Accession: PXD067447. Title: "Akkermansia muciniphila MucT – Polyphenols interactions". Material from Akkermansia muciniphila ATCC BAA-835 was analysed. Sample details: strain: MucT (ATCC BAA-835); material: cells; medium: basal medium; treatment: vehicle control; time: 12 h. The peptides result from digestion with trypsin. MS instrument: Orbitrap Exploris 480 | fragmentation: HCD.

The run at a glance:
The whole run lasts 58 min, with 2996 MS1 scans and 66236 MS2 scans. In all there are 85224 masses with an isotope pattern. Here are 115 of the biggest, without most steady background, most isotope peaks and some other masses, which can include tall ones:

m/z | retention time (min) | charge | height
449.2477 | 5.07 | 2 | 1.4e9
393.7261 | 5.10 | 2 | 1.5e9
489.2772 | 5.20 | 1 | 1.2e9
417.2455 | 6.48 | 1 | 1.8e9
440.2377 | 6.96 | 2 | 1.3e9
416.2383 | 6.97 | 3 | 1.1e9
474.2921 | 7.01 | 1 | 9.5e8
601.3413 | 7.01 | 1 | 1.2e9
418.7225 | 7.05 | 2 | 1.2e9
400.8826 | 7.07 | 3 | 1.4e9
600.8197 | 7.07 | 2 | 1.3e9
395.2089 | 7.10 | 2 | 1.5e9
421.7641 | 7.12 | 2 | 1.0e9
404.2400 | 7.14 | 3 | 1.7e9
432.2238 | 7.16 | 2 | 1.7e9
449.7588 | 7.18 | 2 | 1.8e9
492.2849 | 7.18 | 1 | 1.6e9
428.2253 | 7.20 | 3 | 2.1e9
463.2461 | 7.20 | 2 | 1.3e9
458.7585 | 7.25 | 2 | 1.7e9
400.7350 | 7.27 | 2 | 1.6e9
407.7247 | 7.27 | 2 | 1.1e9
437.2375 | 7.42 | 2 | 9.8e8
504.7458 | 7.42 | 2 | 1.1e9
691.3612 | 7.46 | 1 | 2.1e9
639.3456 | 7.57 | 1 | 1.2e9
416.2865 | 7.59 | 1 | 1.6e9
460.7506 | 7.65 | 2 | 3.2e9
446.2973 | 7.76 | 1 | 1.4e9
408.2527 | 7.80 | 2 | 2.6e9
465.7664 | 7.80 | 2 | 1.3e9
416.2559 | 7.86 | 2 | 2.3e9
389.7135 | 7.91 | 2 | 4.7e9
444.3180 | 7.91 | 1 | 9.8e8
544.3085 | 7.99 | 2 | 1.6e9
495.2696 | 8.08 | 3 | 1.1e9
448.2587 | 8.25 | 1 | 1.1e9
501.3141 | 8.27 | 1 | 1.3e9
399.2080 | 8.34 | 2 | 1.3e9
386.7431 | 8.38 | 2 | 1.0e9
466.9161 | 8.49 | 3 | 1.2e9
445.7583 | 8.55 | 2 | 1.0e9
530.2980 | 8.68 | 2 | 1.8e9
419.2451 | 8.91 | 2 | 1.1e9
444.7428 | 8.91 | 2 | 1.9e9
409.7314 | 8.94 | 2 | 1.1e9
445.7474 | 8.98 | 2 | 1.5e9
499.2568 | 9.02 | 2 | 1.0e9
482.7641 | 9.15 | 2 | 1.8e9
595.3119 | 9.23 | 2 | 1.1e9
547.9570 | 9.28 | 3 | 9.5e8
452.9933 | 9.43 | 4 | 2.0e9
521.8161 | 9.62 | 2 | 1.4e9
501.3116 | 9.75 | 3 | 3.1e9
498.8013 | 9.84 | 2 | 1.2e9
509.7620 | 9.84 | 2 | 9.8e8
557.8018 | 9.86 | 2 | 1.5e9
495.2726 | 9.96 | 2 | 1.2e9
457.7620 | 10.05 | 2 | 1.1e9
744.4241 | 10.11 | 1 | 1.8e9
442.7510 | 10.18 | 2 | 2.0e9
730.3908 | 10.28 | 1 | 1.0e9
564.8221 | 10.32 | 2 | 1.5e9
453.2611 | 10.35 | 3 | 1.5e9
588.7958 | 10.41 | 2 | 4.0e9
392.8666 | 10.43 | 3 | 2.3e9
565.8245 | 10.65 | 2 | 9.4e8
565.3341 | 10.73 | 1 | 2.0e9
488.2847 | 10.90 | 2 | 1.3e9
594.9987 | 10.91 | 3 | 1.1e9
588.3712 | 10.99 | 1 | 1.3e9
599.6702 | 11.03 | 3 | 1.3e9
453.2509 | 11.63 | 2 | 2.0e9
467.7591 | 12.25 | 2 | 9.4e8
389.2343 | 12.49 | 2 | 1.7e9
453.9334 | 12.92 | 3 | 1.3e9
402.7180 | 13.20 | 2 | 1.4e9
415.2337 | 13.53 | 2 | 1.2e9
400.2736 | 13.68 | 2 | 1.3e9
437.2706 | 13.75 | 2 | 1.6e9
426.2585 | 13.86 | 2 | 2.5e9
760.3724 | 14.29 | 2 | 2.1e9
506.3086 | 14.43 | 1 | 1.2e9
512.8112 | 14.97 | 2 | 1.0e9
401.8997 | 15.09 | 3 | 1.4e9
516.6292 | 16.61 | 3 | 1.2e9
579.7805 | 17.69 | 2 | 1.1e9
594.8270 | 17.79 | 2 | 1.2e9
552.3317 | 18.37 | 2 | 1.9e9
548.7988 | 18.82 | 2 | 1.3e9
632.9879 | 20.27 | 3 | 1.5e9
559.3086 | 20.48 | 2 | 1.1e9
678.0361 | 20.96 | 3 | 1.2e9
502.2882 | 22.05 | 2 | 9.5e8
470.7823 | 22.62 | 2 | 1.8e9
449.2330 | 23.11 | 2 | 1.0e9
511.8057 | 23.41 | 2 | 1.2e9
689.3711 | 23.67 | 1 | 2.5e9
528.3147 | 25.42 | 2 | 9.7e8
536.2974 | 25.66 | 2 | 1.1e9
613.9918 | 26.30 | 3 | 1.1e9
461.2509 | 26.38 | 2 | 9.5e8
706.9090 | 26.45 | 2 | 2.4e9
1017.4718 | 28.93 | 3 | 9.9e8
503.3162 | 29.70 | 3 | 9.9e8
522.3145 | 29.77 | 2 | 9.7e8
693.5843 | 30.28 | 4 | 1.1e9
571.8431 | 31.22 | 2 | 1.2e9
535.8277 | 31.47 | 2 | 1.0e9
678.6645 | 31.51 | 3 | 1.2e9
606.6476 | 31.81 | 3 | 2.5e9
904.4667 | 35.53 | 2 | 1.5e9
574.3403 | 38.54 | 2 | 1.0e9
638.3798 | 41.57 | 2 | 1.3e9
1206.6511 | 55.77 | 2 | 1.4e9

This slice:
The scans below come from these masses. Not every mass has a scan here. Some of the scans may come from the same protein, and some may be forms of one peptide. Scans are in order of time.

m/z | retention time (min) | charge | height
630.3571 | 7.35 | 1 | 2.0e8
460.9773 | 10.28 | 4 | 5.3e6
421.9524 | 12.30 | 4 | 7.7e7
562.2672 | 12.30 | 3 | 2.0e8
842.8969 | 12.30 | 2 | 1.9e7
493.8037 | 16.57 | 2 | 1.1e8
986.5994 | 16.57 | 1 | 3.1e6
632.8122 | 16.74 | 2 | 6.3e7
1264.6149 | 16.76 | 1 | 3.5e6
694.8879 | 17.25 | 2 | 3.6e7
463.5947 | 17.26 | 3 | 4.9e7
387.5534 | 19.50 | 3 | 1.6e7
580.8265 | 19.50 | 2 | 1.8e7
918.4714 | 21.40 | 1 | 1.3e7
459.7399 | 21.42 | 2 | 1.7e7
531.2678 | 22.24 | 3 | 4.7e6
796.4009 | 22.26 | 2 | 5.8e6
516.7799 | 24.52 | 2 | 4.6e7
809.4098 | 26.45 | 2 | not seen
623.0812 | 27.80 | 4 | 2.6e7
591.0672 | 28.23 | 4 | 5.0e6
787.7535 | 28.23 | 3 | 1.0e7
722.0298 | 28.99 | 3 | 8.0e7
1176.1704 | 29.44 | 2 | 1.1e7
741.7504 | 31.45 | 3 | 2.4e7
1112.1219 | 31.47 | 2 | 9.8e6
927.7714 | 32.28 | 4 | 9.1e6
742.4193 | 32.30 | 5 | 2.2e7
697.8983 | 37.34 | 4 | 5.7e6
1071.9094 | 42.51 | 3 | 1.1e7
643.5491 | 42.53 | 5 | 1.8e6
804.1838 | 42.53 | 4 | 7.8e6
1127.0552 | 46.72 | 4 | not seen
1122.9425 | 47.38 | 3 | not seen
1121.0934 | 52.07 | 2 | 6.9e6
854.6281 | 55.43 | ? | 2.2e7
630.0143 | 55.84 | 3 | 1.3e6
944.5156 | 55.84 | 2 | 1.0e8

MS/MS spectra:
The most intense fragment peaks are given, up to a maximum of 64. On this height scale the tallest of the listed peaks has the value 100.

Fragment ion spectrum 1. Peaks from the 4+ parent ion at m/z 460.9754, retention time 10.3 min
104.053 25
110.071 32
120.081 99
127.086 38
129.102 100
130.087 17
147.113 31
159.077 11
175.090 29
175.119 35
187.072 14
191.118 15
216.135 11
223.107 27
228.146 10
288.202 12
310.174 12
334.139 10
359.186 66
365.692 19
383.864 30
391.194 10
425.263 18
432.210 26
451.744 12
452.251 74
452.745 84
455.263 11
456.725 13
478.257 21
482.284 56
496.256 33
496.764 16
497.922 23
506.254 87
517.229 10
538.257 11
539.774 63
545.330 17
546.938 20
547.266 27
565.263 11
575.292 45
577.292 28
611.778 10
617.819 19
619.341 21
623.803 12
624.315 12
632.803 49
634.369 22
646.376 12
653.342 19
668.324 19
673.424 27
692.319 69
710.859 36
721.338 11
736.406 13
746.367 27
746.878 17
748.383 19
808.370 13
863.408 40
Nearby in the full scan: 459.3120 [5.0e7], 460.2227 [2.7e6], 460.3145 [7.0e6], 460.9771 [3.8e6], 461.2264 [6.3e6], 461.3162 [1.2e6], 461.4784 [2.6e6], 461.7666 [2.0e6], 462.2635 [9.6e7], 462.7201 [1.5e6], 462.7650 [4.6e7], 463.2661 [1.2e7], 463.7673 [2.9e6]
Proposed peptide: RAMFADASKDEHGHLR 90%
Source protein: Inosine-5'-monophosphate dehydrogenase (guaB, B2UQ38)
Ions assigned: 120.081 immonium F, 506.254 b4, 692.319 b6, 359.186 b3, 539.774 y9^2+, 482.284 y4, 632.803 y11^2+, 575.292 y10^2+, 863.408 y7, 175.119 y1, 496.256 y8^2+, 110.071 immonium H, 383.864 y10^3+, 577.292 b5, 432.210 y7^2+, 104.053 immonium M, 619.341 y5, 478.257 a4, 365.692 y6-18^2+, 748.383 y6, 668.324 y12^2+, 425.263 y3, 187.072 int. AD, 456.725 p-17^4+, 310.174 y5^2+, 623.803 y11-18^2+, 288.202 y2, 216.135 int. SK, 538.257 b10-18^2+, 159.077 int. AS, 228.146 b2, 611.778 b11^2+, 334.139 int. FAD

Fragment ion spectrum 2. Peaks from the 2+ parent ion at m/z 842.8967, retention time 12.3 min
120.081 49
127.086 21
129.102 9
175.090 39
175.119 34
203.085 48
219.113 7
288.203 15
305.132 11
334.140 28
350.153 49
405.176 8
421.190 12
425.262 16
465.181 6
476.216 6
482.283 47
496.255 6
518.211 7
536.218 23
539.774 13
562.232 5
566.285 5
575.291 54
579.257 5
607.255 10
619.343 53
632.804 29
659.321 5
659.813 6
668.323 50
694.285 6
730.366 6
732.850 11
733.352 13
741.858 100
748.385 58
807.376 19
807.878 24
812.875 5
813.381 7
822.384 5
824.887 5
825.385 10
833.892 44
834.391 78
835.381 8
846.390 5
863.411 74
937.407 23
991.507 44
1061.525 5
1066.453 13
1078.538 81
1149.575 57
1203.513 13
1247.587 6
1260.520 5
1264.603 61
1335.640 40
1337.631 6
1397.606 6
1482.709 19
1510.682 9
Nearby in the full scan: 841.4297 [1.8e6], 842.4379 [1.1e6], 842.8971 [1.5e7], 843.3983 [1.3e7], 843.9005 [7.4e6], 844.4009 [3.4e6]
Relative to scan 1, the neutral mass is about 156.09 Da lighter. The peaks in common include scan 1's y5, y6, y7, y8^2+, y9^2+, y10^2+, y11^2+ and y12^2+. Moved by the same mass: scan 1's b4 to 350.153 (b3 here), b5 to 421.190 (b4 here), b6 to 536.218 (b5 here).
Proposed peptide: AMFADASKDEHGHLR 99%
Source protein: Inosine-5'-monophosphate dehydrogenase (guaB, B2UQ38)
Ions assigned: 741.858 y13^2+, 1078.538 y9, 834.391 p-17^2+, 863.411 y7, 1264.603 y11, 748.385 y6, 1149.575 y10, 575.291 y10^2+, 619.343 y5, 668.323 y12^2+, 120.081 immonium F, 350.153 b3, 203.085 b2, 482.283 y4, 991.507 y8, 833.892 p-18^2+, 1335.640 y12, 175.090 a2, 175.119 y1, 632.804 y11^2+, 334.140 int. FAD, 807.878 y14^2+ M+1, 937.407 b9, 536.218 b5, 807.376 y14^2+, 1482.709 y13, 425.262 y3, 288.203 y2, 733.352 y13-17^2+, 1066.453 b10, 539.774 y9^2+, 1203.513 b11, 421.190 b4, 732.850 y13-18^2+, 607.255 b6, 1510.682 b14, 405.176 int. FADA, 518.211 b5-18, 219.113 int. FA, 496.255 y8^2+, 1247.587 y11-17, 465.181 int. MFAD, 694.285 b7, 659.813 y12-17^2+, 1260.520 b12, 846.390 y7-17, 579.257 a6, 659.321 y12-18^2+, 566.285 y10-18^2+, 822.384 b8

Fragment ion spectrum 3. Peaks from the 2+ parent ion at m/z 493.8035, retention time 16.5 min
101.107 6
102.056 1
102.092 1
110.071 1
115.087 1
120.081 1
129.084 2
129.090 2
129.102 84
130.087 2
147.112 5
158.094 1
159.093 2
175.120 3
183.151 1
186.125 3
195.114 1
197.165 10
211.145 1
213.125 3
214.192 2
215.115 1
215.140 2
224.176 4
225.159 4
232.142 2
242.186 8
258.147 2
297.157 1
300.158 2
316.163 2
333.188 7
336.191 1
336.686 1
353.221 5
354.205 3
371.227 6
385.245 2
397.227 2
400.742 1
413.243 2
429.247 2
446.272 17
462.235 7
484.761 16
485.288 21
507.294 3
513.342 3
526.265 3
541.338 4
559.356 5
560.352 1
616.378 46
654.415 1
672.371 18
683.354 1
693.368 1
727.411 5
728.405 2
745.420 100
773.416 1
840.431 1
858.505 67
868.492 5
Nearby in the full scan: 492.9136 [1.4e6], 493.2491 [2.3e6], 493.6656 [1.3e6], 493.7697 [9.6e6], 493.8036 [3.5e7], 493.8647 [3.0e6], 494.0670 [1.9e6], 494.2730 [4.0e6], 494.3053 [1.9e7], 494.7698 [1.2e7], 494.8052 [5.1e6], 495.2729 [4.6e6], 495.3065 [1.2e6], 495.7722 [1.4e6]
Proposed peptide: KLEGIITGR 99%
Source protein: Inosine-5'-monophosphate dehydrogenase (guaB, B2UQ38)
Ions assigned: 745.420 y7, 858.505 y8, 616.378 y6, 485.288 p-17^2+, 446.272 y4, 242.186 b2, 333.188 y3, 101.107 a1, 371.227 b3, 559.356 y5, 353.221 b3-18, 727.411 y7-18, 225.159 b2-17, 224.176 b2-18, 541.338 b5, 513.342 a5, 175.120 y1, 354.205 b3-17, 429.247 y4-17, 413.243 int. LEGI, 316.163 y3-17, 232.142 y2, 214.192 a2, 385.245 int. GIIT, 215.140 int. IT, 102.056 immonium E, 215.115 y2-17, 654.415 b6, 158.094 y1-17

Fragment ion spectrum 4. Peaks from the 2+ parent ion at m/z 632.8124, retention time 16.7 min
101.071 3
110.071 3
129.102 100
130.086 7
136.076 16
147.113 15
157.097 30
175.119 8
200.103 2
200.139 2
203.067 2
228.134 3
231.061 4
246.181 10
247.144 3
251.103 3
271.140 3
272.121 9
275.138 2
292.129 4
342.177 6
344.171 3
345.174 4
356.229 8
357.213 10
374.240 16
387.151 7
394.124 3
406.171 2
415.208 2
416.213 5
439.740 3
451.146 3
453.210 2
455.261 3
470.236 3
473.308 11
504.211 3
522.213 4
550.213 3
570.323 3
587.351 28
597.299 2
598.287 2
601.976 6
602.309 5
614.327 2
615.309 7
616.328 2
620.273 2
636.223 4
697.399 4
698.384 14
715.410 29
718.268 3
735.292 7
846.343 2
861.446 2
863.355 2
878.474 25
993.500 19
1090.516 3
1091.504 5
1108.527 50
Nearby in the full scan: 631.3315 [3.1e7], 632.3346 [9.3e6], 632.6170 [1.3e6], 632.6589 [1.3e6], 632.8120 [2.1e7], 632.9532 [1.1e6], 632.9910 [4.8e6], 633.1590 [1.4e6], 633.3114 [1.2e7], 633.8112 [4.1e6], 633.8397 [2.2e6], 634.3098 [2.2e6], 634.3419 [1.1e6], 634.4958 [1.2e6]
Proposed peptide: GVDDYQNVQVK 99%
Source protein: Inosine-5'-monophosphate dehydrogenase (guaB, B2UQ38)
Ions assigned: 129.102 a2, 1108.527 y9, 157.097 b2, 715.410 y6, 587.351 y5, 878.474 y7, 993.500 y8, 374.240 y3, 136.076 immonium Y, 147.113 y1, 698.384 y6-17, 473.308 y4, 246.181 y2, 357.213 y3-17, 272.121 b3, 356.229 y3-18, 387.151 b4, 130.086 y1-17, 342.177 int. QNV, 1091.504 y9-17, 292.129 int. YQ, 231.061 int. DD, 101.071 immonium Q, 1090.516 y9-18, 570.323 y5-17, 439.740 y7^2+, 550.213 b5, 394.124 int. DDY, 228.134 int. VQ, 470.236 int. QNVQ, 861.446 y7-17, 203.067 int. DD-28, 406.171 int. YQN, 200.139 int. VQ-28

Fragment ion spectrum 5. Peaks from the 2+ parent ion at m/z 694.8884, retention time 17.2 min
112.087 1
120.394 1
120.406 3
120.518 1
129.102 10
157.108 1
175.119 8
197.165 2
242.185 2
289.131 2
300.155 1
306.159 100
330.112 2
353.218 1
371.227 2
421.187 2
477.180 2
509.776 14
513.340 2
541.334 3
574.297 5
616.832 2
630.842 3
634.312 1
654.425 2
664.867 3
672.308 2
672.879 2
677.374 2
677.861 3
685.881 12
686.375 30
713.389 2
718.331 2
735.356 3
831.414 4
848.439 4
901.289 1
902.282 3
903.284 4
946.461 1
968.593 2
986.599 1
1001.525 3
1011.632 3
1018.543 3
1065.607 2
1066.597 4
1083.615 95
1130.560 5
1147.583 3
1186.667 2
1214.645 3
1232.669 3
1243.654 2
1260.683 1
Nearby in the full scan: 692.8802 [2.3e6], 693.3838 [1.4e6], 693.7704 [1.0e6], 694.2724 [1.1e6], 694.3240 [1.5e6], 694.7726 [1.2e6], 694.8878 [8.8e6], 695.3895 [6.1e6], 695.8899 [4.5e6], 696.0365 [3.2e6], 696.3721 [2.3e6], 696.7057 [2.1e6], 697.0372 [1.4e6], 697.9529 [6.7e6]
Against scan 3, the neutral mass is about 402.17 Da heavier. The peaks in common include that scan's b2, b3, b5, b6 and y1. Shifted by that mass: scan 3's y2 to 634.312 (y5 here), y3 to 735.356 (y6 here), y4 to 848.439 (y7 here), y6 to 1018.543 (y9 here), y7 to 1147.583 (y10 here).
Proposed peptide: KLEGIITGRDMR 99%
Source protein: Inosine-5'-monophosphate dehydrogenase (guaB, B2UQ38)
Ions assigned: 306.159 y2, 1083.615 b10, 686.375 p-17^2+, 509.776 y9^2+, 685.881 p-18^2+, 175.119 y1, 574.297 y10^2+, 1130.560 y10-17, 1066.597 b10-17, 848.439 y7, 831.414 y7-17, 630.842 y11^2+, 1214.645 b11, 1147.583 y10, 541.334 b5, 1001.525 y9-17, 735.356 y6, 1018.543 y9, 718.331 y6-17, 371.227 b3, 421.187 y3, 1243.654 y11-17, 513.340 a5, 654.425 b6, 242.185 b2, 289.131 y2-17, 1065.607 b10-18, 968.593 b9, 1186.667 a11, 112.087 immonium R-17, 1260.683 y11, 634.312 y5, 157.108 y1-18, 353.218 b3-18, 300.155 int. LEG

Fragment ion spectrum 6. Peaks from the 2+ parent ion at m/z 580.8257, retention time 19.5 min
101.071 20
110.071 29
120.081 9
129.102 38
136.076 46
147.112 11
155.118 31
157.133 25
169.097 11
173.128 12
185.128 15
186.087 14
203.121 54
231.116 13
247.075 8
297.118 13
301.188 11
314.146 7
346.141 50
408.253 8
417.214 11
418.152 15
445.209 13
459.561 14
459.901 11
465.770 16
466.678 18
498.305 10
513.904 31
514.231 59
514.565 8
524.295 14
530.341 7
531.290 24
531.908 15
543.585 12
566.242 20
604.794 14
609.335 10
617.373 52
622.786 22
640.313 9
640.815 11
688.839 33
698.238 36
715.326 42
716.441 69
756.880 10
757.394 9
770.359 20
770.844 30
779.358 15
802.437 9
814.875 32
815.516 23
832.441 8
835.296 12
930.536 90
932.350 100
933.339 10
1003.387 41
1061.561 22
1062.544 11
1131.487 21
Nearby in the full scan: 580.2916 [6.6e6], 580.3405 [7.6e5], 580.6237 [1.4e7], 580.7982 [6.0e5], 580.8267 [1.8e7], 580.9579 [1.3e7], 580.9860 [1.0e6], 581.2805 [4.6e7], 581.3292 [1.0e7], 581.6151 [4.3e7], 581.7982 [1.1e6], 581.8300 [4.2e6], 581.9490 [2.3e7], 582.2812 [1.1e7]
Proposed peptide: VMDVVSNLRK 99%
Source protein: Inosine-5'-monophosphate dehydrogenase (guaB, B2UQ38)
Ions assigned: 930.536 y8, 716.441 y6, 203.121 a2, 617.373 y5, 346.141 b3, 129.102 y1-18, 531.290 y9^2+, 815.516 y7, 1061.561 y9, 465.770 y8^2+, 231.116 b2, 445.209 b4, 417.214 a4, 147.112 y1, 408.253 y7^2+, 530.341 y4

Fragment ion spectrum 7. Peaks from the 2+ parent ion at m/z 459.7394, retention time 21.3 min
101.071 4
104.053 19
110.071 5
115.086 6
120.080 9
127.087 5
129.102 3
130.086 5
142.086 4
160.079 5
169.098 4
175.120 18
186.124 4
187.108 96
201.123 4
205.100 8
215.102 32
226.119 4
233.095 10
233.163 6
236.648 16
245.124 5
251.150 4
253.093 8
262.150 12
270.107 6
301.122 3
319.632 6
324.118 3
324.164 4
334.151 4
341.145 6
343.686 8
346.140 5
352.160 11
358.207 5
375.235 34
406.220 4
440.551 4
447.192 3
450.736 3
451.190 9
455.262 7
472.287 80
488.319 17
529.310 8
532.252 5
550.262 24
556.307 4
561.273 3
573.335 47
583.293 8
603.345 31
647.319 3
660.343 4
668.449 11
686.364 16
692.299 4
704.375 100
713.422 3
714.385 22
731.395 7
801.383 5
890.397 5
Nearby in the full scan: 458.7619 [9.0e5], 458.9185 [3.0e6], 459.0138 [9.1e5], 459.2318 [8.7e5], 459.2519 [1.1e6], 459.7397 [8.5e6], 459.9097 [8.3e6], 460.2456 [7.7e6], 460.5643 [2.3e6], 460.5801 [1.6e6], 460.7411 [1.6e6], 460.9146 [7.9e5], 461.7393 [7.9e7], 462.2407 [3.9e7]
Proposed peptide: DVMTPLSR 99%
Source protein: Inosine-5'-monophosphate dehydrogenase (guaB, B2UQ38)
Ions assigned: 704.375 y6, 187.108 a2, 472.287 y4, 573.335 y5, 375.235 y3, 215.102 b2, 104.053 immonium M, 175.120 y1, 236.648 y4^2+, 686.364 y6-18, 262.150 y2, 233.095 int. MT, 343.686 y6-18^2+, 205.100 int. MT-28, 455.262 y4-17, 346.140 b3, 358.207 y3-17, 245.124 y2-17, 201.123 int. LS, 556.307 y5-17, 450.736 p-18^2+, 447.192 b4
Probable co-eluting peptide: TPHDVPQDILSR [z=3] - 451.190 b4, 488.319 y4, 550.262 b5, 603.345 y5, 647.319 b6, 890.397 b8

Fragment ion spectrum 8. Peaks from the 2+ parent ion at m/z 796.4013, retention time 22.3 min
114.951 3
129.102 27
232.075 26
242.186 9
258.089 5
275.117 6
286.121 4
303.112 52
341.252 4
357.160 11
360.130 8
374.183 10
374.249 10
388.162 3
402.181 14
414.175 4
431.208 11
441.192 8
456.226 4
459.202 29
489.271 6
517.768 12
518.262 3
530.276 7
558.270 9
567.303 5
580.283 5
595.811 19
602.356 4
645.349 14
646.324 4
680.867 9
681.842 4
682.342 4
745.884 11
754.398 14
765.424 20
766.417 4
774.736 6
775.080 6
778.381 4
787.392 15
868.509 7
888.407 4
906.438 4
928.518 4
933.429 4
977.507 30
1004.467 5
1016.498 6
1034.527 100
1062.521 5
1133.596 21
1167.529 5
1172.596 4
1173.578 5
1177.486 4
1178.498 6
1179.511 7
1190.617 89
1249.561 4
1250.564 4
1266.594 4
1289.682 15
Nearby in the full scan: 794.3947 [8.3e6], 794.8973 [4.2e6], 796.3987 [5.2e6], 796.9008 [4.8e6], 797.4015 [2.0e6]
Proposed peptide: CGAAVGVGPDYLDRAK 99%
Source protein: Inosine-5'-monophosphate dehydrogenase (guaB, B2UQ38)
Ions assigned: 1034.527 y9, 1190.617 y11, 303.112 b4, 977.507 y8, 459.202 b6, 129.102 y1-18, 232.075 b3, 1133.596 y10, 765.424 y6, 595.811 y11^2+, 1289.682 y12, 787.392 p-18^2+, 402.181 b5, 645.349 y12^2+, 517.768 y9^2+, 431.208 a6, 374.183 a5, 374.249 y3, 558.270 b7, 680.867 y13^2+, 441.192 b6-18, 530.276 a7, 275.117 a4, 567.303 y10^2+, 1173.578 y11-17, 602.356 y5, 1172.596 y11-18

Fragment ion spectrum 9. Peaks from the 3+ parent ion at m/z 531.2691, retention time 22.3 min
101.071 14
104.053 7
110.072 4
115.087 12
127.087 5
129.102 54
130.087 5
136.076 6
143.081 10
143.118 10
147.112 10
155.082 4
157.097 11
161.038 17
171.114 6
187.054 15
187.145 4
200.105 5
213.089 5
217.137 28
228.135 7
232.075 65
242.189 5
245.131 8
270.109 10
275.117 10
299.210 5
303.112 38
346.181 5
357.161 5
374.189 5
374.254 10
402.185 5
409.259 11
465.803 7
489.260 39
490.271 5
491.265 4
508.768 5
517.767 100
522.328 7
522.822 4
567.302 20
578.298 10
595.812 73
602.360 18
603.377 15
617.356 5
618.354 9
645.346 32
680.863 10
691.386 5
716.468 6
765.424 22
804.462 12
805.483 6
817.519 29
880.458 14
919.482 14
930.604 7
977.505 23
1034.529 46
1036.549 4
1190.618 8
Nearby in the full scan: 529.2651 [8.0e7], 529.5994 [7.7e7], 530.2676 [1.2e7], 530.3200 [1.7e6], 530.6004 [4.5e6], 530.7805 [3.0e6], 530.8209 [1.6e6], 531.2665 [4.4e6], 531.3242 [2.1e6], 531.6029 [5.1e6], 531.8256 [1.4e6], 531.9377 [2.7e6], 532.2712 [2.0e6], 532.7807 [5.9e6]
The same neutral mass as scan 8, at another charge and at about the same time. Recurring here: that scan's y8, y9, y9^2+, y10^2+, y11, y11^2+, y12^2+ and y13^2+.
Proposed peptide: CGAAVGVGPDYLDRAK 99%
Source protein: Inosine-5'-monophosphate dehydrogenase (guaB, B2UQ38)
Ions assigned: 517.767 y9^2+, 595.812 y11^2+, 232.075 b3, 129.102 y1-18, 1034.529 y9, 489.260 y8^2+, 303.112 b4, 645.346 y12^2+, 977.505 y8, 765.424 y6, 567.302 y10^2+, 602.360 y5, 161.038 b2, 880.458 y7, 115.087 int. AA-28, 157.097 int. VG, 143.118 int. AV-28, 374.254 y3, 147.112 y1, 143.081 int. AA, 680.863 y13^2+, 270.109 int. GPD, 275.117 a4, 1190.618 y11, 228.135 int. AVG, 136.076 immonium Y, 171.114 int. AV, 127.087 int. GP-28, 402.185 b5, 213.089 int. PD, 130.087 y1-17, 374.189 a5, 200.105 int. GAA, 155.082 int. GP

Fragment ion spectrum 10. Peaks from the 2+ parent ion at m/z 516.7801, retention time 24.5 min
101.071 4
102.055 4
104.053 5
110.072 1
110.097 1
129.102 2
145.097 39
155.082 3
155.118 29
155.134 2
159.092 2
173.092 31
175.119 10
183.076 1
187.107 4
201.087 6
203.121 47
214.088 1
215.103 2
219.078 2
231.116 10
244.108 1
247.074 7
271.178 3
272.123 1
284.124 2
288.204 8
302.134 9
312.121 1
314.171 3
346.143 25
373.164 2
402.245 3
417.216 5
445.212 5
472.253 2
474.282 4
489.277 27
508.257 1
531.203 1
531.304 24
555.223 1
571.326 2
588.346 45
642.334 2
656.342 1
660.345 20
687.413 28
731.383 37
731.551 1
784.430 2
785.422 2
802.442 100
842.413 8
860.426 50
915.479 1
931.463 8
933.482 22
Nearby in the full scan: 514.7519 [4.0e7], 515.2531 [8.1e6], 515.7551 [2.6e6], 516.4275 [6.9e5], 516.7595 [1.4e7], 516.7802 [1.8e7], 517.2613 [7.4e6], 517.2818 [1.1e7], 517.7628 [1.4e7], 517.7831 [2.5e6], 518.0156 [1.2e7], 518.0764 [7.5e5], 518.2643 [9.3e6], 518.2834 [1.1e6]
Compared with scan 6, this peptide measures about 128.09 Da lighter. Recurring here: scan 6's b2, b3 and b4. Shifted by that mass: scan 6's y4 to 402.245 (y3 here), y5 to 489.277 (y4 here), y6 to 588.346 (y5 here), y7 to 687.413 (y6 here), y8 to 802.442 (y7 here).
Proposed peptide: VMDVVSNLR 99%
Source protein: Inosine-5'-monophosphate dehydrogenase (guaB, B2UQ38)
Ions assigned: 802.442 y7, 203.121 a2, 588.346 y5, 687.413 y6, 489.277 y4, 346.143 b3, 933.482 y8, 231.116 b2, 175.119 y1, 288.204 y2, 247.074 int. MD, 417.216 a4, 104.053 immonium M, 445.212 b4, 187.107 int. VS, 271.178 y2-17, 402.245 y3, 314.171 int. DVV, 784.430 y7-18, 472.253 y4-17, 785.422 y7-17, 215.103 int. DV, 219.078 int. MD-28, 915.479 y8-18
Probable co-eluting peptide: TAEAEGWLR [z=2] - 173.092 b2, 302.134 b3, 474.282 y3, 531.304 y4, 660.345 y5, 731.383 y6, 860.426 y7, 931.463 y8

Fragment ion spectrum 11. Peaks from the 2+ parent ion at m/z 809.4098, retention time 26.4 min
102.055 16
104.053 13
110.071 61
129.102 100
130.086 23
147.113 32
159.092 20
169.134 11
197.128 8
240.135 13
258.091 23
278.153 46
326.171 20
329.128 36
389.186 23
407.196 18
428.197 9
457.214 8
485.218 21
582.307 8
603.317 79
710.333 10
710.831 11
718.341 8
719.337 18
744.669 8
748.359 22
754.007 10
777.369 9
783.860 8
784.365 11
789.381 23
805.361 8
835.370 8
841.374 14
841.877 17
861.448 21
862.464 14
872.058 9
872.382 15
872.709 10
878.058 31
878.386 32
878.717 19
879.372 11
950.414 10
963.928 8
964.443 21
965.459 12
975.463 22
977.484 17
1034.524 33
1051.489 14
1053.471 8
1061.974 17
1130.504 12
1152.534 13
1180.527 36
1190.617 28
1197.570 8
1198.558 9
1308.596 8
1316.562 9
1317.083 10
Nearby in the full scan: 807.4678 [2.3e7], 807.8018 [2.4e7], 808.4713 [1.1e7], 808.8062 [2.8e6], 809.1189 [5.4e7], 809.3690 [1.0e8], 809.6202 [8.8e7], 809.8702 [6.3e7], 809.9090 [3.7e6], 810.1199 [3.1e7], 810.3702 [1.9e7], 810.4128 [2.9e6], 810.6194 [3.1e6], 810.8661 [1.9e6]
Proposed peptide: (+26.02)-CGAAVGVGPDYLDRAK 40%
Source protein: Inosine-5'-monophosphate dehydrogenase (guaB, B2UQ38), if the peptide is right
Ions assigned: 129.102 y1-18, 329.128 b4, 1034.524 y9, 147.113 y1, 1190.617 y11, 258.091 b3, 130.086 y1-17, 485.218 b6, 428.197 b5, 835.370 b10-18

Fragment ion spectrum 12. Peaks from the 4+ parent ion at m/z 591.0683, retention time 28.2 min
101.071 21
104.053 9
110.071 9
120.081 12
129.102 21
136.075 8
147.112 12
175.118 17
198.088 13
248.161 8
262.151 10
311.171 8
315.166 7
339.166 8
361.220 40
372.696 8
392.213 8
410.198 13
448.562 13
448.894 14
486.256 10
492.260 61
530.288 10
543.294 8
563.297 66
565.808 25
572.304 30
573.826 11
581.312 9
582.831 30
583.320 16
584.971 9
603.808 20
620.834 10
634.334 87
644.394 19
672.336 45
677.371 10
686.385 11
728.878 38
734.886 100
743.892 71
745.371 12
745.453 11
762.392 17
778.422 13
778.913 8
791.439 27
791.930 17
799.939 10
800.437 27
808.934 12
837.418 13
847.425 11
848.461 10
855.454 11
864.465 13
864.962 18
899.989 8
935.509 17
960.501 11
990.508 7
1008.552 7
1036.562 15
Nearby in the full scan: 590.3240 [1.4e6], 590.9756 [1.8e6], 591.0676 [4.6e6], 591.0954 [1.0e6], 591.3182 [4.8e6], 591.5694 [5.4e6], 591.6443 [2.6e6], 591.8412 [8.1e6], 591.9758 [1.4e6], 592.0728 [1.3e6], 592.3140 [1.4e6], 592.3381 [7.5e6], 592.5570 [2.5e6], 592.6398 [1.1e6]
Proposed peptide: EGGLAVIHRNNPIDIQAAMVSR 90%
Source protein: Inosine-5'-monophosphate dehydrogenase (guaB, B2UQ38)
Ions assigned: 734.886 b14-18^2+, 634.334 y6, 743.892 b14^2+, 563.297 y5, 492.260 y4, 361.220 y3, 572.304 b11-18^2+, 791.439 b15-18^2+, 800.437 b15^2+, 101.071 immonium Q, 864.962 b16^2+ M+1, 791.930 b15-17^2+, 762.392 y7, 175.118 y1, 935.509 b18^2+, 864.465 b16^2+, 410.198 b5-18, 745.371 y7-17, 855.454 b16-18^2+, 686.385 b13^2+, 677.371 b13-18^2+, 620.834 b12-18^2+, 262.151 y2, 104.053 immonium M, 581.312 b11^2+, 110.071 immonium H, 899.989 b17^2+, 372.696 y7-18^2+, 543.294 y10-18^2+, 339.166 b4-18, 990.508 y9

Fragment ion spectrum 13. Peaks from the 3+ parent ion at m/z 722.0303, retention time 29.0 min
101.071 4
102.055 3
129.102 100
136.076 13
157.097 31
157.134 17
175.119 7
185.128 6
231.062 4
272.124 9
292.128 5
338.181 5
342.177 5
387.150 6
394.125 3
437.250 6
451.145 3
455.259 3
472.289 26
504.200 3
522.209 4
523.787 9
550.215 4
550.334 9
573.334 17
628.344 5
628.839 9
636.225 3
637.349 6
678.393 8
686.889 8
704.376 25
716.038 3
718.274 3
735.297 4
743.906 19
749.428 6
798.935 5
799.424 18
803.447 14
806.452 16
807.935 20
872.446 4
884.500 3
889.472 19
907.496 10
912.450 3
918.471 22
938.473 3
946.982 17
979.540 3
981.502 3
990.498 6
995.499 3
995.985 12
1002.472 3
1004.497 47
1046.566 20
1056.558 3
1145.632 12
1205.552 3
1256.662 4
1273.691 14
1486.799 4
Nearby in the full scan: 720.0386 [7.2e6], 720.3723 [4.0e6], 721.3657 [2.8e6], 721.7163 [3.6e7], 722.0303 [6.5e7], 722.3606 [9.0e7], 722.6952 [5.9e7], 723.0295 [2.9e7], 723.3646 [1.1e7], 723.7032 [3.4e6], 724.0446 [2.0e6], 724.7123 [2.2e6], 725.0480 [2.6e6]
Compared with scan 4, this peptide measures about 899.46 Da heavier. The peaks in common include scan 4's b2, b3, b4 and b5. Moved by the same mass, divided by the ion's charge: that scan's y1 to 1046.566 (y9 here), y2 to 1145.632 (y10 here), y3 to 1273.691 (y11 here), y5 to 1486.799 (y13 here), y7^2+ to 889.472 (y15^2+ here).
Proposed peptide: GVDDYQNVQVKDVMTPLSR 99%
Source protein: Inosine-5'-monophosphate dehydrogenase (guaB, B2UQ38)
Ions assigned: 129.102 a2, 1004.497 y17^2+, 157.097 b2, 472.289 y4, 704.376 y6, 918.471 y8, 807.935 y14^2+, 1046.566 y9, 743.906 y13^2+, 889.472 y15^2+, 799.424 y14-17^2+, 573.334 y5, 946.982 y16^2+, 1273.691 y11, 803.447 y7, 136.076 immonium Y, 1145.632 y10, 995.985 y17-17^2+, 272.124 b3, 628.839 y11-17^2+, 523.787 y9^2+, 686.889 y12^2+, 175.119 y1, 637.349 y11^2+, 387.150 b4, 798.935 y14-18^2+, 342.177 int. QNV, 628.344 y11-18^2+, 292.128 int. YQ, 1256.662 y11-17, 101.071 immonium Q, 550.215 b5, 231.062 int. DD, 1486.799 y13, 455.259 y4-17, 394.125 int. DDY, 938.473 y16-17^2+
Probable co-eluting peptide: AIDTLKLEGDEATGAQIVYR [z=3] - 185.128 b2, 338.181 y2, 437.250 y3, 550.334 y4, 678.393 y5, 749.428 y6, 806.452 y7, 907.496 y8, 1056.558 b10

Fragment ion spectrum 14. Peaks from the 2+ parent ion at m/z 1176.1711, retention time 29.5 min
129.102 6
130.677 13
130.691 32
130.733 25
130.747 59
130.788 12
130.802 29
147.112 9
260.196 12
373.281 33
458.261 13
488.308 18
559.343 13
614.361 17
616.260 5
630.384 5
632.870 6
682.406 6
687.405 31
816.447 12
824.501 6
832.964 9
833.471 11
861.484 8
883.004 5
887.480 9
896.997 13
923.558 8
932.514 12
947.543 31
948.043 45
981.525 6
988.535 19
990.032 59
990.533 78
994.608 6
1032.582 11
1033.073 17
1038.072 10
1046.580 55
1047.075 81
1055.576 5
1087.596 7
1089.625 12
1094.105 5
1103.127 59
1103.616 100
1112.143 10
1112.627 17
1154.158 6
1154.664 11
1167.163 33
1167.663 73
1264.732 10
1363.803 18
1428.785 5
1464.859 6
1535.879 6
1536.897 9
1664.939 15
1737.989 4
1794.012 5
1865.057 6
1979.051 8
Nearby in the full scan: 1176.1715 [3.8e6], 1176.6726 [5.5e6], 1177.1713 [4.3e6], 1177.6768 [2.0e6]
Proposed peptide: KLTDRPIVAGNVVTAEGAADLIK 99%
Source protein: Inosine-5'-monophosphate dehydrogenase (guaB, B2UQ38)
Ions assigned: 1103.616 y22-17^2+, 1047.075 y21-17^2+, 990.533 b20^2+ M+1, 1167.663 p-17^2+, 990.032 b20^2+, 1103.127 b22^2+, 1046.580 b21^2+, 948.043 y19^2+ M+1, 1167.163 p-18^2+, 373.281 y3, 687.405 y7, 947.543 y19^2+, 988.535 y10, 1363.803 b13, 488.308 y4, 614.361 b5, 1664.939 b16, 559.343 y5, 458.261 b4, 896.997 b18^2+, 260.196 y2, 816.447 y8, 932.514 b19^2+, 833.471 b16^2+ M+1, 1038.072 b21-17^2+, 1264.732 b12, 887.480 y9, 147.112 y1, 832.964 b16^2+, 861.484 b17^2+, 923.558 b8, 1979.051 b20, 1087.596 y11, 824.501 b7, 129.102 y1-18, 1535.879 b15, 632.870 b12^2+, 1464.859 b14, 682.406 b13^2+, 981.525 b20-17^2+, 994.608 b9, 630.384 y6, 1094.105 b22-18^2+, 1428.785 y15, 1055.576 y21^2+, 1737.989 y18

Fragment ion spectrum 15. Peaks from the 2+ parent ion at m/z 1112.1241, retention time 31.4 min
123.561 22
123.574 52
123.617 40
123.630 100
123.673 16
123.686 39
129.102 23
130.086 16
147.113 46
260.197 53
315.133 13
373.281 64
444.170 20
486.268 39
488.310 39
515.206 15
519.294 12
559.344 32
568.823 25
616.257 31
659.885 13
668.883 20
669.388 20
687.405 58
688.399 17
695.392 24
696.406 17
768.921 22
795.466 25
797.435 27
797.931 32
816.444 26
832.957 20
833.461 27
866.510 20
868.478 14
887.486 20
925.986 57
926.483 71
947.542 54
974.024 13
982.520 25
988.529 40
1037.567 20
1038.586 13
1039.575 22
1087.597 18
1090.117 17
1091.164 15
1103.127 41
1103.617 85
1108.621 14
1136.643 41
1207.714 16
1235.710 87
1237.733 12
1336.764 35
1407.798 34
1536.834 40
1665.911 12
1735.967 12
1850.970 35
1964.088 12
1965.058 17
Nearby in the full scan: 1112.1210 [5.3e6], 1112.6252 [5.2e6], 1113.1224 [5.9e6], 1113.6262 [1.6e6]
Relative to scan 14, the neutral mass is about 128.09 Da lighter. Shared peaks include that scan's y4, y5, y7, y8, y9, y10, y11 and y19^2+. Moved by the same mass: that scan's b5 to 486.268 (b4 here), b7 to 696.406 (b6 here), b8 to 795.466 (b7 here), b9 to 866.510 (b8 here), b12 to 1136.643 (b11 here).
Proposed peptide: LTDRPIVAGNVVTAEGAADLIK 99%
Source protein: Inosine-5'-monophosphate dehydrogenase (guaB, B2UQ38)
Ions assigned: 1235.710 b12, 1103.617 p-17^2+, 926.483 b19^2+ M+1, 373.281 y3, 687.405 y7, 925.986 b19^2+, 947.542 y19^2+, 260.197 y2, 147.113 y1, 1103.127 p-18^2+, 1136.643 b11, 1536.834 b15, 988.529 y10, 488.310 y4, 486.268 b4, 1850.970 b19, 1336.764 b13, 1407.798 b14, 797.931 b16^2+ M+1, 559.344 y5, 797.435 b16^2+, 833.461 b17^2+ M+1, 816.444 y8, 795.466 b7, 982.520 b20^2+, 568.823 b11^2+, 695.392 b14-18^2+, 129.102 y1-18, 768.921 b15^2+, 832.957 b17^2+, 866.510 b8, 669.388 y7-18, 668.883 b13^2+, 887.486 y9, 1037.567 b10, 1087.597 y11, 696.406 b6, 1207.714 a12, 130.086 y1-17, 868.478 b18^2+, 315.133 int. GAAD, 974.024 b20-17^2+, 659.885 b13-18^2+

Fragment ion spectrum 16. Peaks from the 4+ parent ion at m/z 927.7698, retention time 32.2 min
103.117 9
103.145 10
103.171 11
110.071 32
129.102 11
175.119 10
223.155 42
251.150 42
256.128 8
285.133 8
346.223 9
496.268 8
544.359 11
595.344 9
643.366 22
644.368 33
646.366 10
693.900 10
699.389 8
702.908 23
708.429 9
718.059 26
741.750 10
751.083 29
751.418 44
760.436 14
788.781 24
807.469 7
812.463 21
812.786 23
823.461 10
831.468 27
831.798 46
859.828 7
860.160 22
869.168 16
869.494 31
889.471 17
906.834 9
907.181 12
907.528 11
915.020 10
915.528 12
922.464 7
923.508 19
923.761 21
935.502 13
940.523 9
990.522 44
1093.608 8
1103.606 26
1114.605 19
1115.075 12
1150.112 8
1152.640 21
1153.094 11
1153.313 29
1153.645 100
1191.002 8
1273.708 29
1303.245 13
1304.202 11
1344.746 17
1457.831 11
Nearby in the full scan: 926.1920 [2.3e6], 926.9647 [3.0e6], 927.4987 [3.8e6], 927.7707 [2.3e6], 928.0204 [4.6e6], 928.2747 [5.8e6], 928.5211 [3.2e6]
Proposed peptide: HILYTHRIEKLPLVDEHGVLAGLITETDIQKR 99%
Source protein: Inosine-5'-monophosphate dehydrogenase (guaB, B2UQ38)
Ions assigned: 1153.645 y30^3+ M+1, 831.798 b22^3+ M+1, 751.418 b19^3+ M+1, 990.522 y8, 223.155 a2, 251.150 b2, 110.071 immonium H, 869.494 b23^3+ M+1, 1153.313 y30^3+, 751.083 b19^3+, 1273.708 y11, 831.468 b22^3+, 718.059 b18^3+, 1103.606 y9, 788.781 b20^3+, 702.908 b11^2+, 1152.640 y21^2+, 812.463 b21^3+, 923.761 p-17^4+ M+1, 923.508 p-17^4+, 1344.746 y12, 889.471 y7, 869.168 b23^3+, 760.436 y6, 1303.245 b23^2+, 915.528 b15^2+ M+1, 544.359 y4, 1457.831 y13, 693.900 b11-18^2+, 646.366 b10^2+, 175.119 y1, 915.020 b15^2+, 940.523 y17^2+, 346.223 b3-18, 1191.002 y31^3+, 807.469 y15^2+

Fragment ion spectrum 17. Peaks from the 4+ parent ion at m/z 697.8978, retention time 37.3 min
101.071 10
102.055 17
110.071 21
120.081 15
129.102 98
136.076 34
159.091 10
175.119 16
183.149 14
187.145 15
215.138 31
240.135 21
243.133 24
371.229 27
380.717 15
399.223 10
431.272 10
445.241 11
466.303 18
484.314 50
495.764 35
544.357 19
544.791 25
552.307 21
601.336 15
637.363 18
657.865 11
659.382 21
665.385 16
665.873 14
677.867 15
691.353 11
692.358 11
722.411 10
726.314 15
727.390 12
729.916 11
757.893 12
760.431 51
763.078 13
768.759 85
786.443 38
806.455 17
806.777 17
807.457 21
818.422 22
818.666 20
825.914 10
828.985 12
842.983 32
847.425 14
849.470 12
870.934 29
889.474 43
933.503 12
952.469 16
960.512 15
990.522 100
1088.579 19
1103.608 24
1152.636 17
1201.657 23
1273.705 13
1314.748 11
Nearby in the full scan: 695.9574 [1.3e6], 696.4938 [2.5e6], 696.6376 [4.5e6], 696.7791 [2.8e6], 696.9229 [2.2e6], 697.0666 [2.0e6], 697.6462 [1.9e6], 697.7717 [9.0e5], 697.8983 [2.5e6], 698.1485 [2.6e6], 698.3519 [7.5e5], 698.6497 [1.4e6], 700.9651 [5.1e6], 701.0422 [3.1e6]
Proposed peptide: IEKLPLVDEHGVLAGLITETDIQKR via the M+1 peak 99%
Source protein: Inosine-5'-monophosphate dehydrogenase (guaB, B2UQ38)
Ions assigned: 990.522 y8, 768.759 y21^3+, 760.431 y6, 484.314 b4, 889.474 y7, 786.443 b15^2+, 495.764 y8^2+, 842.983 b16^2+, 215.138 a2, 371.229 b3, 243.133 b2, 1103.608 y9, 110.071 immonium H, 552.307 y9^2+, 807.457 y15^2+, 659.382 y5, 544.357 y4, 637.363 y11^2+, 466.303 b4-18, 102.055 immonium E, 806.455 y22^3+, 1152.636 y21^2+, 175.119 y1, 380.717 y6^2+, 665.873 b12^2+, 1273.705 y11, 445.241 y7^2+, 722.411 b13^2+, 431.272 y3, 101.071 immonium Q

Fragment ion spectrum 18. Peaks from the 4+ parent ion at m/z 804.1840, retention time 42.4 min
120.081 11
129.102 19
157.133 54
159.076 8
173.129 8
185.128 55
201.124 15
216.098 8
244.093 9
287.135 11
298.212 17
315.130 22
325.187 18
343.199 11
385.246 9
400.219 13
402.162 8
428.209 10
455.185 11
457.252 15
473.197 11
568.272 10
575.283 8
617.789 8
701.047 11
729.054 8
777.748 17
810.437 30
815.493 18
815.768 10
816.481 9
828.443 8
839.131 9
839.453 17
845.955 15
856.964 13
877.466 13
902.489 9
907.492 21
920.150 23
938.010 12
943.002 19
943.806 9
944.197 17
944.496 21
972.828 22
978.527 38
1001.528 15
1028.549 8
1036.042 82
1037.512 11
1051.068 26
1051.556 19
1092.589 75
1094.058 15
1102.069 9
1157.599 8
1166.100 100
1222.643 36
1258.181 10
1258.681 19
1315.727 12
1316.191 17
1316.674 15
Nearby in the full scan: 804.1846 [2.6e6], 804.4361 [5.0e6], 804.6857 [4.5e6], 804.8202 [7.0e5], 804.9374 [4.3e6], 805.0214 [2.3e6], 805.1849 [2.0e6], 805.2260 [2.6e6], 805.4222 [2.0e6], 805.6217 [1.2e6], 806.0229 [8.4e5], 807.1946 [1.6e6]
Proposed peptide: ALISAGADALFIDAATGHTTRVMDVVSNLRK 99%
Source protein: Inosine-5'-monophosphate dehydrogenase (guaB, B2UQ38)
Ions assigned: 1166.100 y21^2+, 1036.042 y19^2+, 1092.589 y20^2+, 185.128 b2, 157.133 a2, 978.527 y18^2+, 1222.643 y22^2+, 920.150 y26^3+, 315.130 int. AGAD, 972.828 y28^3+, 907.492 y16^2+, 129.102 y1-18, 943.002 y17^2+, 1258.681 b13, 777.748 y21^3+, 298.212 b3, 457.252 y8-17^2+, 201.124 int. IS, 400.219 int. VVSN, 877.466 y24^3+, 856.964 y15^2+, 287.135 int. SAGA, 120.081 immonium F, 1258.181 y23^2+, 244.093 int. GAD, 839.131 y23^3+, 385.246 b4, 828.443 y14^2+, 1157.599 y21-17^2+, 173.129 int. IS-28, 159.076 int. SA, 216.098 int. SAG

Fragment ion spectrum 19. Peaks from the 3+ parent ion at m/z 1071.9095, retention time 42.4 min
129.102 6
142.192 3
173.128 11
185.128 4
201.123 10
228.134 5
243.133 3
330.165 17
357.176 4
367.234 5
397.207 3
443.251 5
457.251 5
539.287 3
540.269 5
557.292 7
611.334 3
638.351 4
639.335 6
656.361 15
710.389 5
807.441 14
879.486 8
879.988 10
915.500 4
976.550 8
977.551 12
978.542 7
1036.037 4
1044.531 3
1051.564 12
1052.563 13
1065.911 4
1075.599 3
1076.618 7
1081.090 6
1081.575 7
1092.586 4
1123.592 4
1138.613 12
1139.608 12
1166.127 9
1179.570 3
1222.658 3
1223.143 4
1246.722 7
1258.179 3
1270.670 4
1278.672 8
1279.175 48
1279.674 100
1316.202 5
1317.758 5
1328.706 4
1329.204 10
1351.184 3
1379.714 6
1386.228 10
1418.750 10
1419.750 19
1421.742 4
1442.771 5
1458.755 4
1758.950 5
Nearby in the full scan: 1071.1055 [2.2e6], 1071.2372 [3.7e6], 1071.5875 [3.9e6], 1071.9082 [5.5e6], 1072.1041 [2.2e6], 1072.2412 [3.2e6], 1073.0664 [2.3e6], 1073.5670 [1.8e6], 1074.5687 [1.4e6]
The same neutral mass as scan 18, at another charge and at about the same time. Recurring here: scan 18's b2, y18^2+, y19^2+, y20^2+, y22^2+ and y23^2+.
Proposed peptide: ALISAGADALFIDAATGHTTRVMDVVSNLRK 90%
Source protein: Inosine-5'-monophosphate dehydrogenase (guaB, B2UQ38)
Ions assigned: 1166.127 y21^2+, 978.542 y18^2+, 129.102 y1-18, 1379.714 y26^2+, 367.234 b4-18, 457.251 y8-17^2+, 1458.755 y28^2+, 185.128 b2, 1092.586 y20^2+, 1065.911 p-18^3+, 1036.037 y19^2+, 1351.184 y25^2+, 1044.531 y9-17, 1222.658 y22^2+, 1258.179 y23^2+
Probable co-eluting peptide: SLELNVPEGIGLSGEKGIPAQAPFPGPYFVK [z=3] - 201.123 b2, 330.165 b3, 443.251 b4, 557.292 b5, 656.361 b6, 710.389 y6, 807.441 y7, 1051.564 y9, 1052.563 b10, 1418.750 y13

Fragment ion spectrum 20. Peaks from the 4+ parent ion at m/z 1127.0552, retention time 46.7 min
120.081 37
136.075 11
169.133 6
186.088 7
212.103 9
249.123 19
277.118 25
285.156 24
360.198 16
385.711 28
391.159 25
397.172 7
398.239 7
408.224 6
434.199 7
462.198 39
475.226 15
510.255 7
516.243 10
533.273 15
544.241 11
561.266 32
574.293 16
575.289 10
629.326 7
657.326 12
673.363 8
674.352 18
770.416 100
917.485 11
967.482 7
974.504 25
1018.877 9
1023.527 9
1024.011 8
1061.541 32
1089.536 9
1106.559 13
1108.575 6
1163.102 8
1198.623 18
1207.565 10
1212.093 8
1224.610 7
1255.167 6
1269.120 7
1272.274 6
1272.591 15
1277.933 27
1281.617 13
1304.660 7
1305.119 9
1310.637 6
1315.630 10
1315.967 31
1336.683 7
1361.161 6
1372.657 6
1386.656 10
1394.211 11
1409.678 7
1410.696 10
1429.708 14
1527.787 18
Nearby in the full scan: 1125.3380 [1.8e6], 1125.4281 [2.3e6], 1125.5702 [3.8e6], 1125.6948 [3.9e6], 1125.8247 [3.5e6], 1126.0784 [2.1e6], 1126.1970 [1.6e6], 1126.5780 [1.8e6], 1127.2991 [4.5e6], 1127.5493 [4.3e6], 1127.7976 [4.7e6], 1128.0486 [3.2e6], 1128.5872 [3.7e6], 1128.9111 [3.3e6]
Proposed peptide: FENAVIPNPVTVNKDMTLEEVHQIMMDQGYSGFPVVDANR 90%
Source protein: Inosine-5'-monophosphate dehydrogenase (guaB, B2UQ38)
Ions assigned: 770.416 y7, 462.198 b4, 120.081 immonium F, 1061.541 y10, 561.266 b5, 1315.967 y35^3+ M+1, 385.711 y7^2+, 1277.933 y34^3+, 277.118 b2, 391.159 b3, 974.504 y9, 285.156 int. NAV, 249.123 a2, 674.352 b6, 574.293 y5, 360.198 y3, 533.273 a5, 475.226 y4, 1281.617 y12, 657.326 b6-17, 136.075 immonium Y, 544.241 b5-17, 917.485 y8, 1315.630 y35^3+, 212.103 int. PN, 673.363 y6, 434.199 a4, 1224.610 y11, 186.088 int. NA, 398.239 int. NAVI, 1409.678 y13, 408.224 int. PNPV

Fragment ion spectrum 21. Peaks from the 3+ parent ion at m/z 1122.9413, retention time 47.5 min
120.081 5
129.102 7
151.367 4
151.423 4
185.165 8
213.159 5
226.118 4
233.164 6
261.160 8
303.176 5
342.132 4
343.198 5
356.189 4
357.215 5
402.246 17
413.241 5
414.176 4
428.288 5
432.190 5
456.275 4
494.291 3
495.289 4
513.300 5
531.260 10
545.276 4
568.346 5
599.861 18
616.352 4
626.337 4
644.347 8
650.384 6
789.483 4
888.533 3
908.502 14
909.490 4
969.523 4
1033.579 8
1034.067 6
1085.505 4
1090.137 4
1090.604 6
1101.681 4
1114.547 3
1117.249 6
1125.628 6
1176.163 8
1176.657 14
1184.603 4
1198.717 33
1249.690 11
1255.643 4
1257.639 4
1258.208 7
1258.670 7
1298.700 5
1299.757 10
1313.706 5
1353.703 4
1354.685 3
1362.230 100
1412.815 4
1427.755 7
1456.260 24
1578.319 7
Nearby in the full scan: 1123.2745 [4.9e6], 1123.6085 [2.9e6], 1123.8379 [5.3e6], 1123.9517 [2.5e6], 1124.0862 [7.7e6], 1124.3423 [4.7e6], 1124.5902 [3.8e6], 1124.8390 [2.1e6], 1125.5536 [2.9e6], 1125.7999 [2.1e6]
Proposed peptide: VISGVGMPQFTAIQEVASVARPAGVTVIADGGIR 90%
Source protein: Inosine-5'-monophosphate dehydrogenase (guaB, B2UQ38)
Ions assigned: 1362.230 y27^2+, 1456.260 y29^2+, 402.246 y4, 1176.657 y24^2+ M+1, 1249.690 y25^2+, 1033.579 y21^2+, 1176.163 y24^2+, 644.347 b7, 185.165 a2, 1427.755 y28^2+, 1125.628 y23^2+, 1117.249 p-17^3+, 428.288 a5, 213.159 b2, 357.215 b4, 1313.706 y26^2+, 513.300 b6, 120.081 immonium F, 626.337 b7-18, 226.118 int. PQ, 414.176 int. GMPQ, 969.523 y20^2+, 495.289 b6-18, 456.275 b5

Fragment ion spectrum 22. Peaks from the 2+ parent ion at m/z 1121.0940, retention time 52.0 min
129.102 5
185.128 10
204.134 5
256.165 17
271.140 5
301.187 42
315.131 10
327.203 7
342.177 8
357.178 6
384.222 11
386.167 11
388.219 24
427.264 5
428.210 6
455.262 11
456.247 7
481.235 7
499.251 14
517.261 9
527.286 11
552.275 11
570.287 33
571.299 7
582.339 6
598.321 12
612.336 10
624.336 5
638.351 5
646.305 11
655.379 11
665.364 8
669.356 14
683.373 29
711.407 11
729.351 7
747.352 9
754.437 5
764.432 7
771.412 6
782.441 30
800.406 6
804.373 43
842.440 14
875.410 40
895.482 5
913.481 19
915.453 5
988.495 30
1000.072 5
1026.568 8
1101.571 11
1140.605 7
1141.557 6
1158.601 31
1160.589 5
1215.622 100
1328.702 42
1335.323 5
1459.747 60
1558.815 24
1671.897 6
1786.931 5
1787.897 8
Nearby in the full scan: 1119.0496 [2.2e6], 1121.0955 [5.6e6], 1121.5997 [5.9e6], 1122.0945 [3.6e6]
Proposed peptide: ALAAGADLVMLGGLLAGTEESPGK 99%
Source protein: Inosine-5'-monophosphate dehydrogenase (guaB, B2UQ38)
Ions assigned: 1215.622 y13, 1459.747 y15, 804.373 y8, 301.187 y3, 1328.702 y14, 875.410 y9, 570.287 b7, 1158.601 y12, 988.495 y10, 782.441 b9, 683.373 b8, 1558.815 y16, 388.219 y4, 913.481 b10, 256.165 b3, 499.251 y5-18, 1101.571 y11, 455.262 b6, 655.379 a8, 384.222 b5, 552.275 b7-18, 646.305 y6, 185.128 b2, 315.131 int. AGAD, 517.261 y5, 747.352 y7, 665.364 b8-18, 1026.568 b11, 327.203 b4, 764.432 b9-18, 1140.605 b13, 1671.897 y17, 357.178 int. GADL, 271.140 int. AAGA, 129.102 y1-18, 204.134 y2, 1786.931 y18, 427.264 a6

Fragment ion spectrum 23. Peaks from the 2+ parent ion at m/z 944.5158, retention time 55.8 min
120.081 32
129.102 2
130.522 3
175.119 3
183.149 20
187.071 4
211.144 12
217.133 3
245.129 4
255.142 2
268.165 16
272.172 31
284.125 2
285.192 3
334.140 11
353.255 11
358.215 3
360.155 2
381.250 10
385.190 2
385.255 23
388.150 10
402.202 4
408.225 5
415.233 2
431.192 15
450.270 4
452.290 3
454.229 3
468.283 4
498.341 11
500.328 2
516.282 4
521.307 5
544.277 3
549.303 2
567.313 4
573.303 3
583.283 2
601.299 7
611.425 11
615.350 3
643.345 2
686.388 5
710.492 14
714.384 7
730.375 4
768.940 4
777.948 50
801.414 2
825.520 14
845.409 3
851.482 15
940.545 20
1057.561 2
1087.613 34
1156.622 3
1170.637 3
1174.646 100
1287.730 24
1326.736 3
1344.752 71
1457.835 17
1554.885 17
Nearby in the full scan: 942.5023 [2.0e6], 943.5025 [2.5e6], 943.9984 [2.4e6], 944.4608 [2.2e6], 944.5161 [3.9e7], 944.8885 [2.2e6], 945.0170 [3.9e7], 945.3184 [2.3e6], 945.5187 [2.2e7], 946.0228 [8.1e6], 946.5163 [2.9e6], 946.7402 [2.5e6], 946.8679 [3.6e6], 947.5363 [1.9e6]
Proposed peptide: ADFPLGLSFDDVLLLPR 99%
Source protein: Inosine-5'-monophosphate dehydrogenase (guaB, B2UQ38)
Ions assigned: 1174.646 y10, 1344.752 y12, 777.948 y14^2+, 1087.613 y9, 120.081 immonium F, 272.172 y2, 1287.730 y11, 385.255 y3, 183.149 int. PL-28, 940.545 y8, 1457.835 y13, 1554.885 y14, 268.165 int. PLG, 431.192 b4, 851.482 y15^2+, 710.492 y6, 825.520 y7, 211.144 int. PL, 611.425 y5, 334.140 b3, 498.341 y4, 381.250 int. PLGL, 714.384 b7, 601.299 b6, 686.388 a7, 245.129 int. FP, 768.940 y14-18^2+, 468.283 int. PLGLS, 516.282 a5, 187.071 b2, 358.215 int. FPL, 544.277 b5, 175.119 y1, 573.303 a6, 615.350 int. PLGLSF, 217.133 int. FP-28, 1326.736 y12-18, 801.414 b8, 255.142 y2-17, 415.233 int. FPLG, 583.283 b6-18, 360.155 int. DFP

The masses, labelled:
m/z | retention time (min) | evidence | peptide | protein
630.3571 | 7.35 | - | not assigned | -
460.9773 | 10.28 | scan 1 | RAMFADASKDEHGHLR | guaB
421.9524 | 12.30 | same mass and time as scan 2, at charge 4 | AMFADASKDEHGHLR | guaB
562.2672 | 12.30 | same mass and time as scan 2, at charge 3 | AMFADASKDEHGHLR | guaB
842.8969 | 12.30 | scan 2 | AMFADASKDEHGHLR | guaB
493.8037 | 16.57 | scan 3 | KLEGIITGR | guaB
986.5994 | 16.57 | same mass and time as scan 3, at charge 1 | KLEGIITGR | guaB
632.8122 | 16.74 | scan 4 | GVDDYQNVQVK | guaB
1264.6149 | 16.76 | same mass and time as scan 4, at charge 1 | GVDDYQNVQVK | guaB
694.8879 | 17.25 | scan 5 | KLEGIITGRDMR | guaB
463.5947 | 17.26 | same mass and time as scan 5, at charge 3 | KLEGIITGRDMR | guaB
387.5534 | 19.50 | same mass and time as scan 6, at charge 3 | VMDVVSNLRK | guaB
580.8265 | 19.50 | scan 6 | VMDVVSNLRK | guaB
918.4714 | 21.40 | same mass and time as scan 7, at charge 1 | DVMTPLSR | guaB
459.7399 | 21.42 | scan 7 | DVMTPLSR | guaB
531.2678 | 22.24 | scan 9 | CGAAVGVGPDYLDRAK | guaB
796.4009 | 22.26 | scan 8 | CGAAVGVGPDYLDRAK | guaB
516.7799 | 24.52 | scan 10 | VMDVVSNLR | guaB
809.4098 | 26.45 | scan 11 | (+26.02)-CGAAVGVGPDYLDRAK (only a guess) | guaB, if the peptide is right
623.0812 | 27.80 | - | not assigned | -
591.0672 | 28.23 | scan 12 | EGGLAVIHRNNPIDIQAAMVSR | guaB
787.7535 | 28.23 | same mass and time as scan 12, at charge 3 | EGGLAVIHRNNPIDIQAAMVSR | guaB
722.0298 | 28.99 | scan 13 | GVDDYQNVQVKDVMTPLSR | guaB
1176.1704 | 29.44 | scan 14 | KLTDRPIVAGNVVTAEGAADLIK | guaB
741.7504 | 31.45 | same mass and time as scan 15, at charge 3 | LTDRPIVAGNVVTAEGAADLIK | guaB
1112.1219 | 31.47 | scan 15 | LTDRPIVAGNVVTAEGAADLIK | guaB
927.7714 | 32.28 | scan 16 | HILYTHRIEKLPLVDEHGVLAGLITETDIQKR | guaB
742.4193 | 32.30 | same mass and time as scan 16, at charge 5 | HILYTHRIEKLPLVDEHGVLAGLITETDIQKR | guaB
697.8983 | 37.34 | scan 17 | IEKLPLVDEHGVLAGLITETDIQKR via the M+1 peak | guaB
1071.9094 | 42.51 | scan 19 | ALISAGADALFIDAATGHTTRVMDVVSNLRK | guaB
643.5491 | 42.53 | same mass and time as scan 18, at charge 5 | ALISAGADALFIDAATGHTTRVMDVVSNLRK | guaB
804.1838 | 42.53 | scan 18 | ALISAGADALFIDAATGHTTRVMDVVSNLRK | guaB
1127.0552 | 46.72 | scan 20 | FENAVIPNPVTVNKDMTLEEVHQIMMDQGYSGFPVVDANR | guaB
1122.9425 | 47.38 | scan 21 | VISGVGMPQFTAIQEVASVARPAGVTVIADGGIR | guaB
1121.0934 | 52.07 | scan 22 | ALAAGADLVMLGGLLAGTEESPGK | guaB
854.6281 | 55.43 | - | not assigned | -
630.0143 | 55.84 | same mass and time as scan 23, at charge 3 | ADFPLGLSFDDVLLLPR | guaB
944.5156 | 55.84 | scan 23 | ADFPLGLSFDDVLLLPR | guaB

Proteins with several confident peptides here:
- Scans 1, 2, 3, 4, 5, 6, 7, 8, 9, 10, 12, 13, 14, 15, 16, 17, 18, 19, 20, 21, 22 and 23: 20 peptides of Inosine-5'-monophosphate dehydrogenase (guaB, B2UQ38). These scans cover residues 2-18, 63-84, 88-158, 173-288, 308-341 and 349-372 of its 483 residues. Scan 11 may belong here too.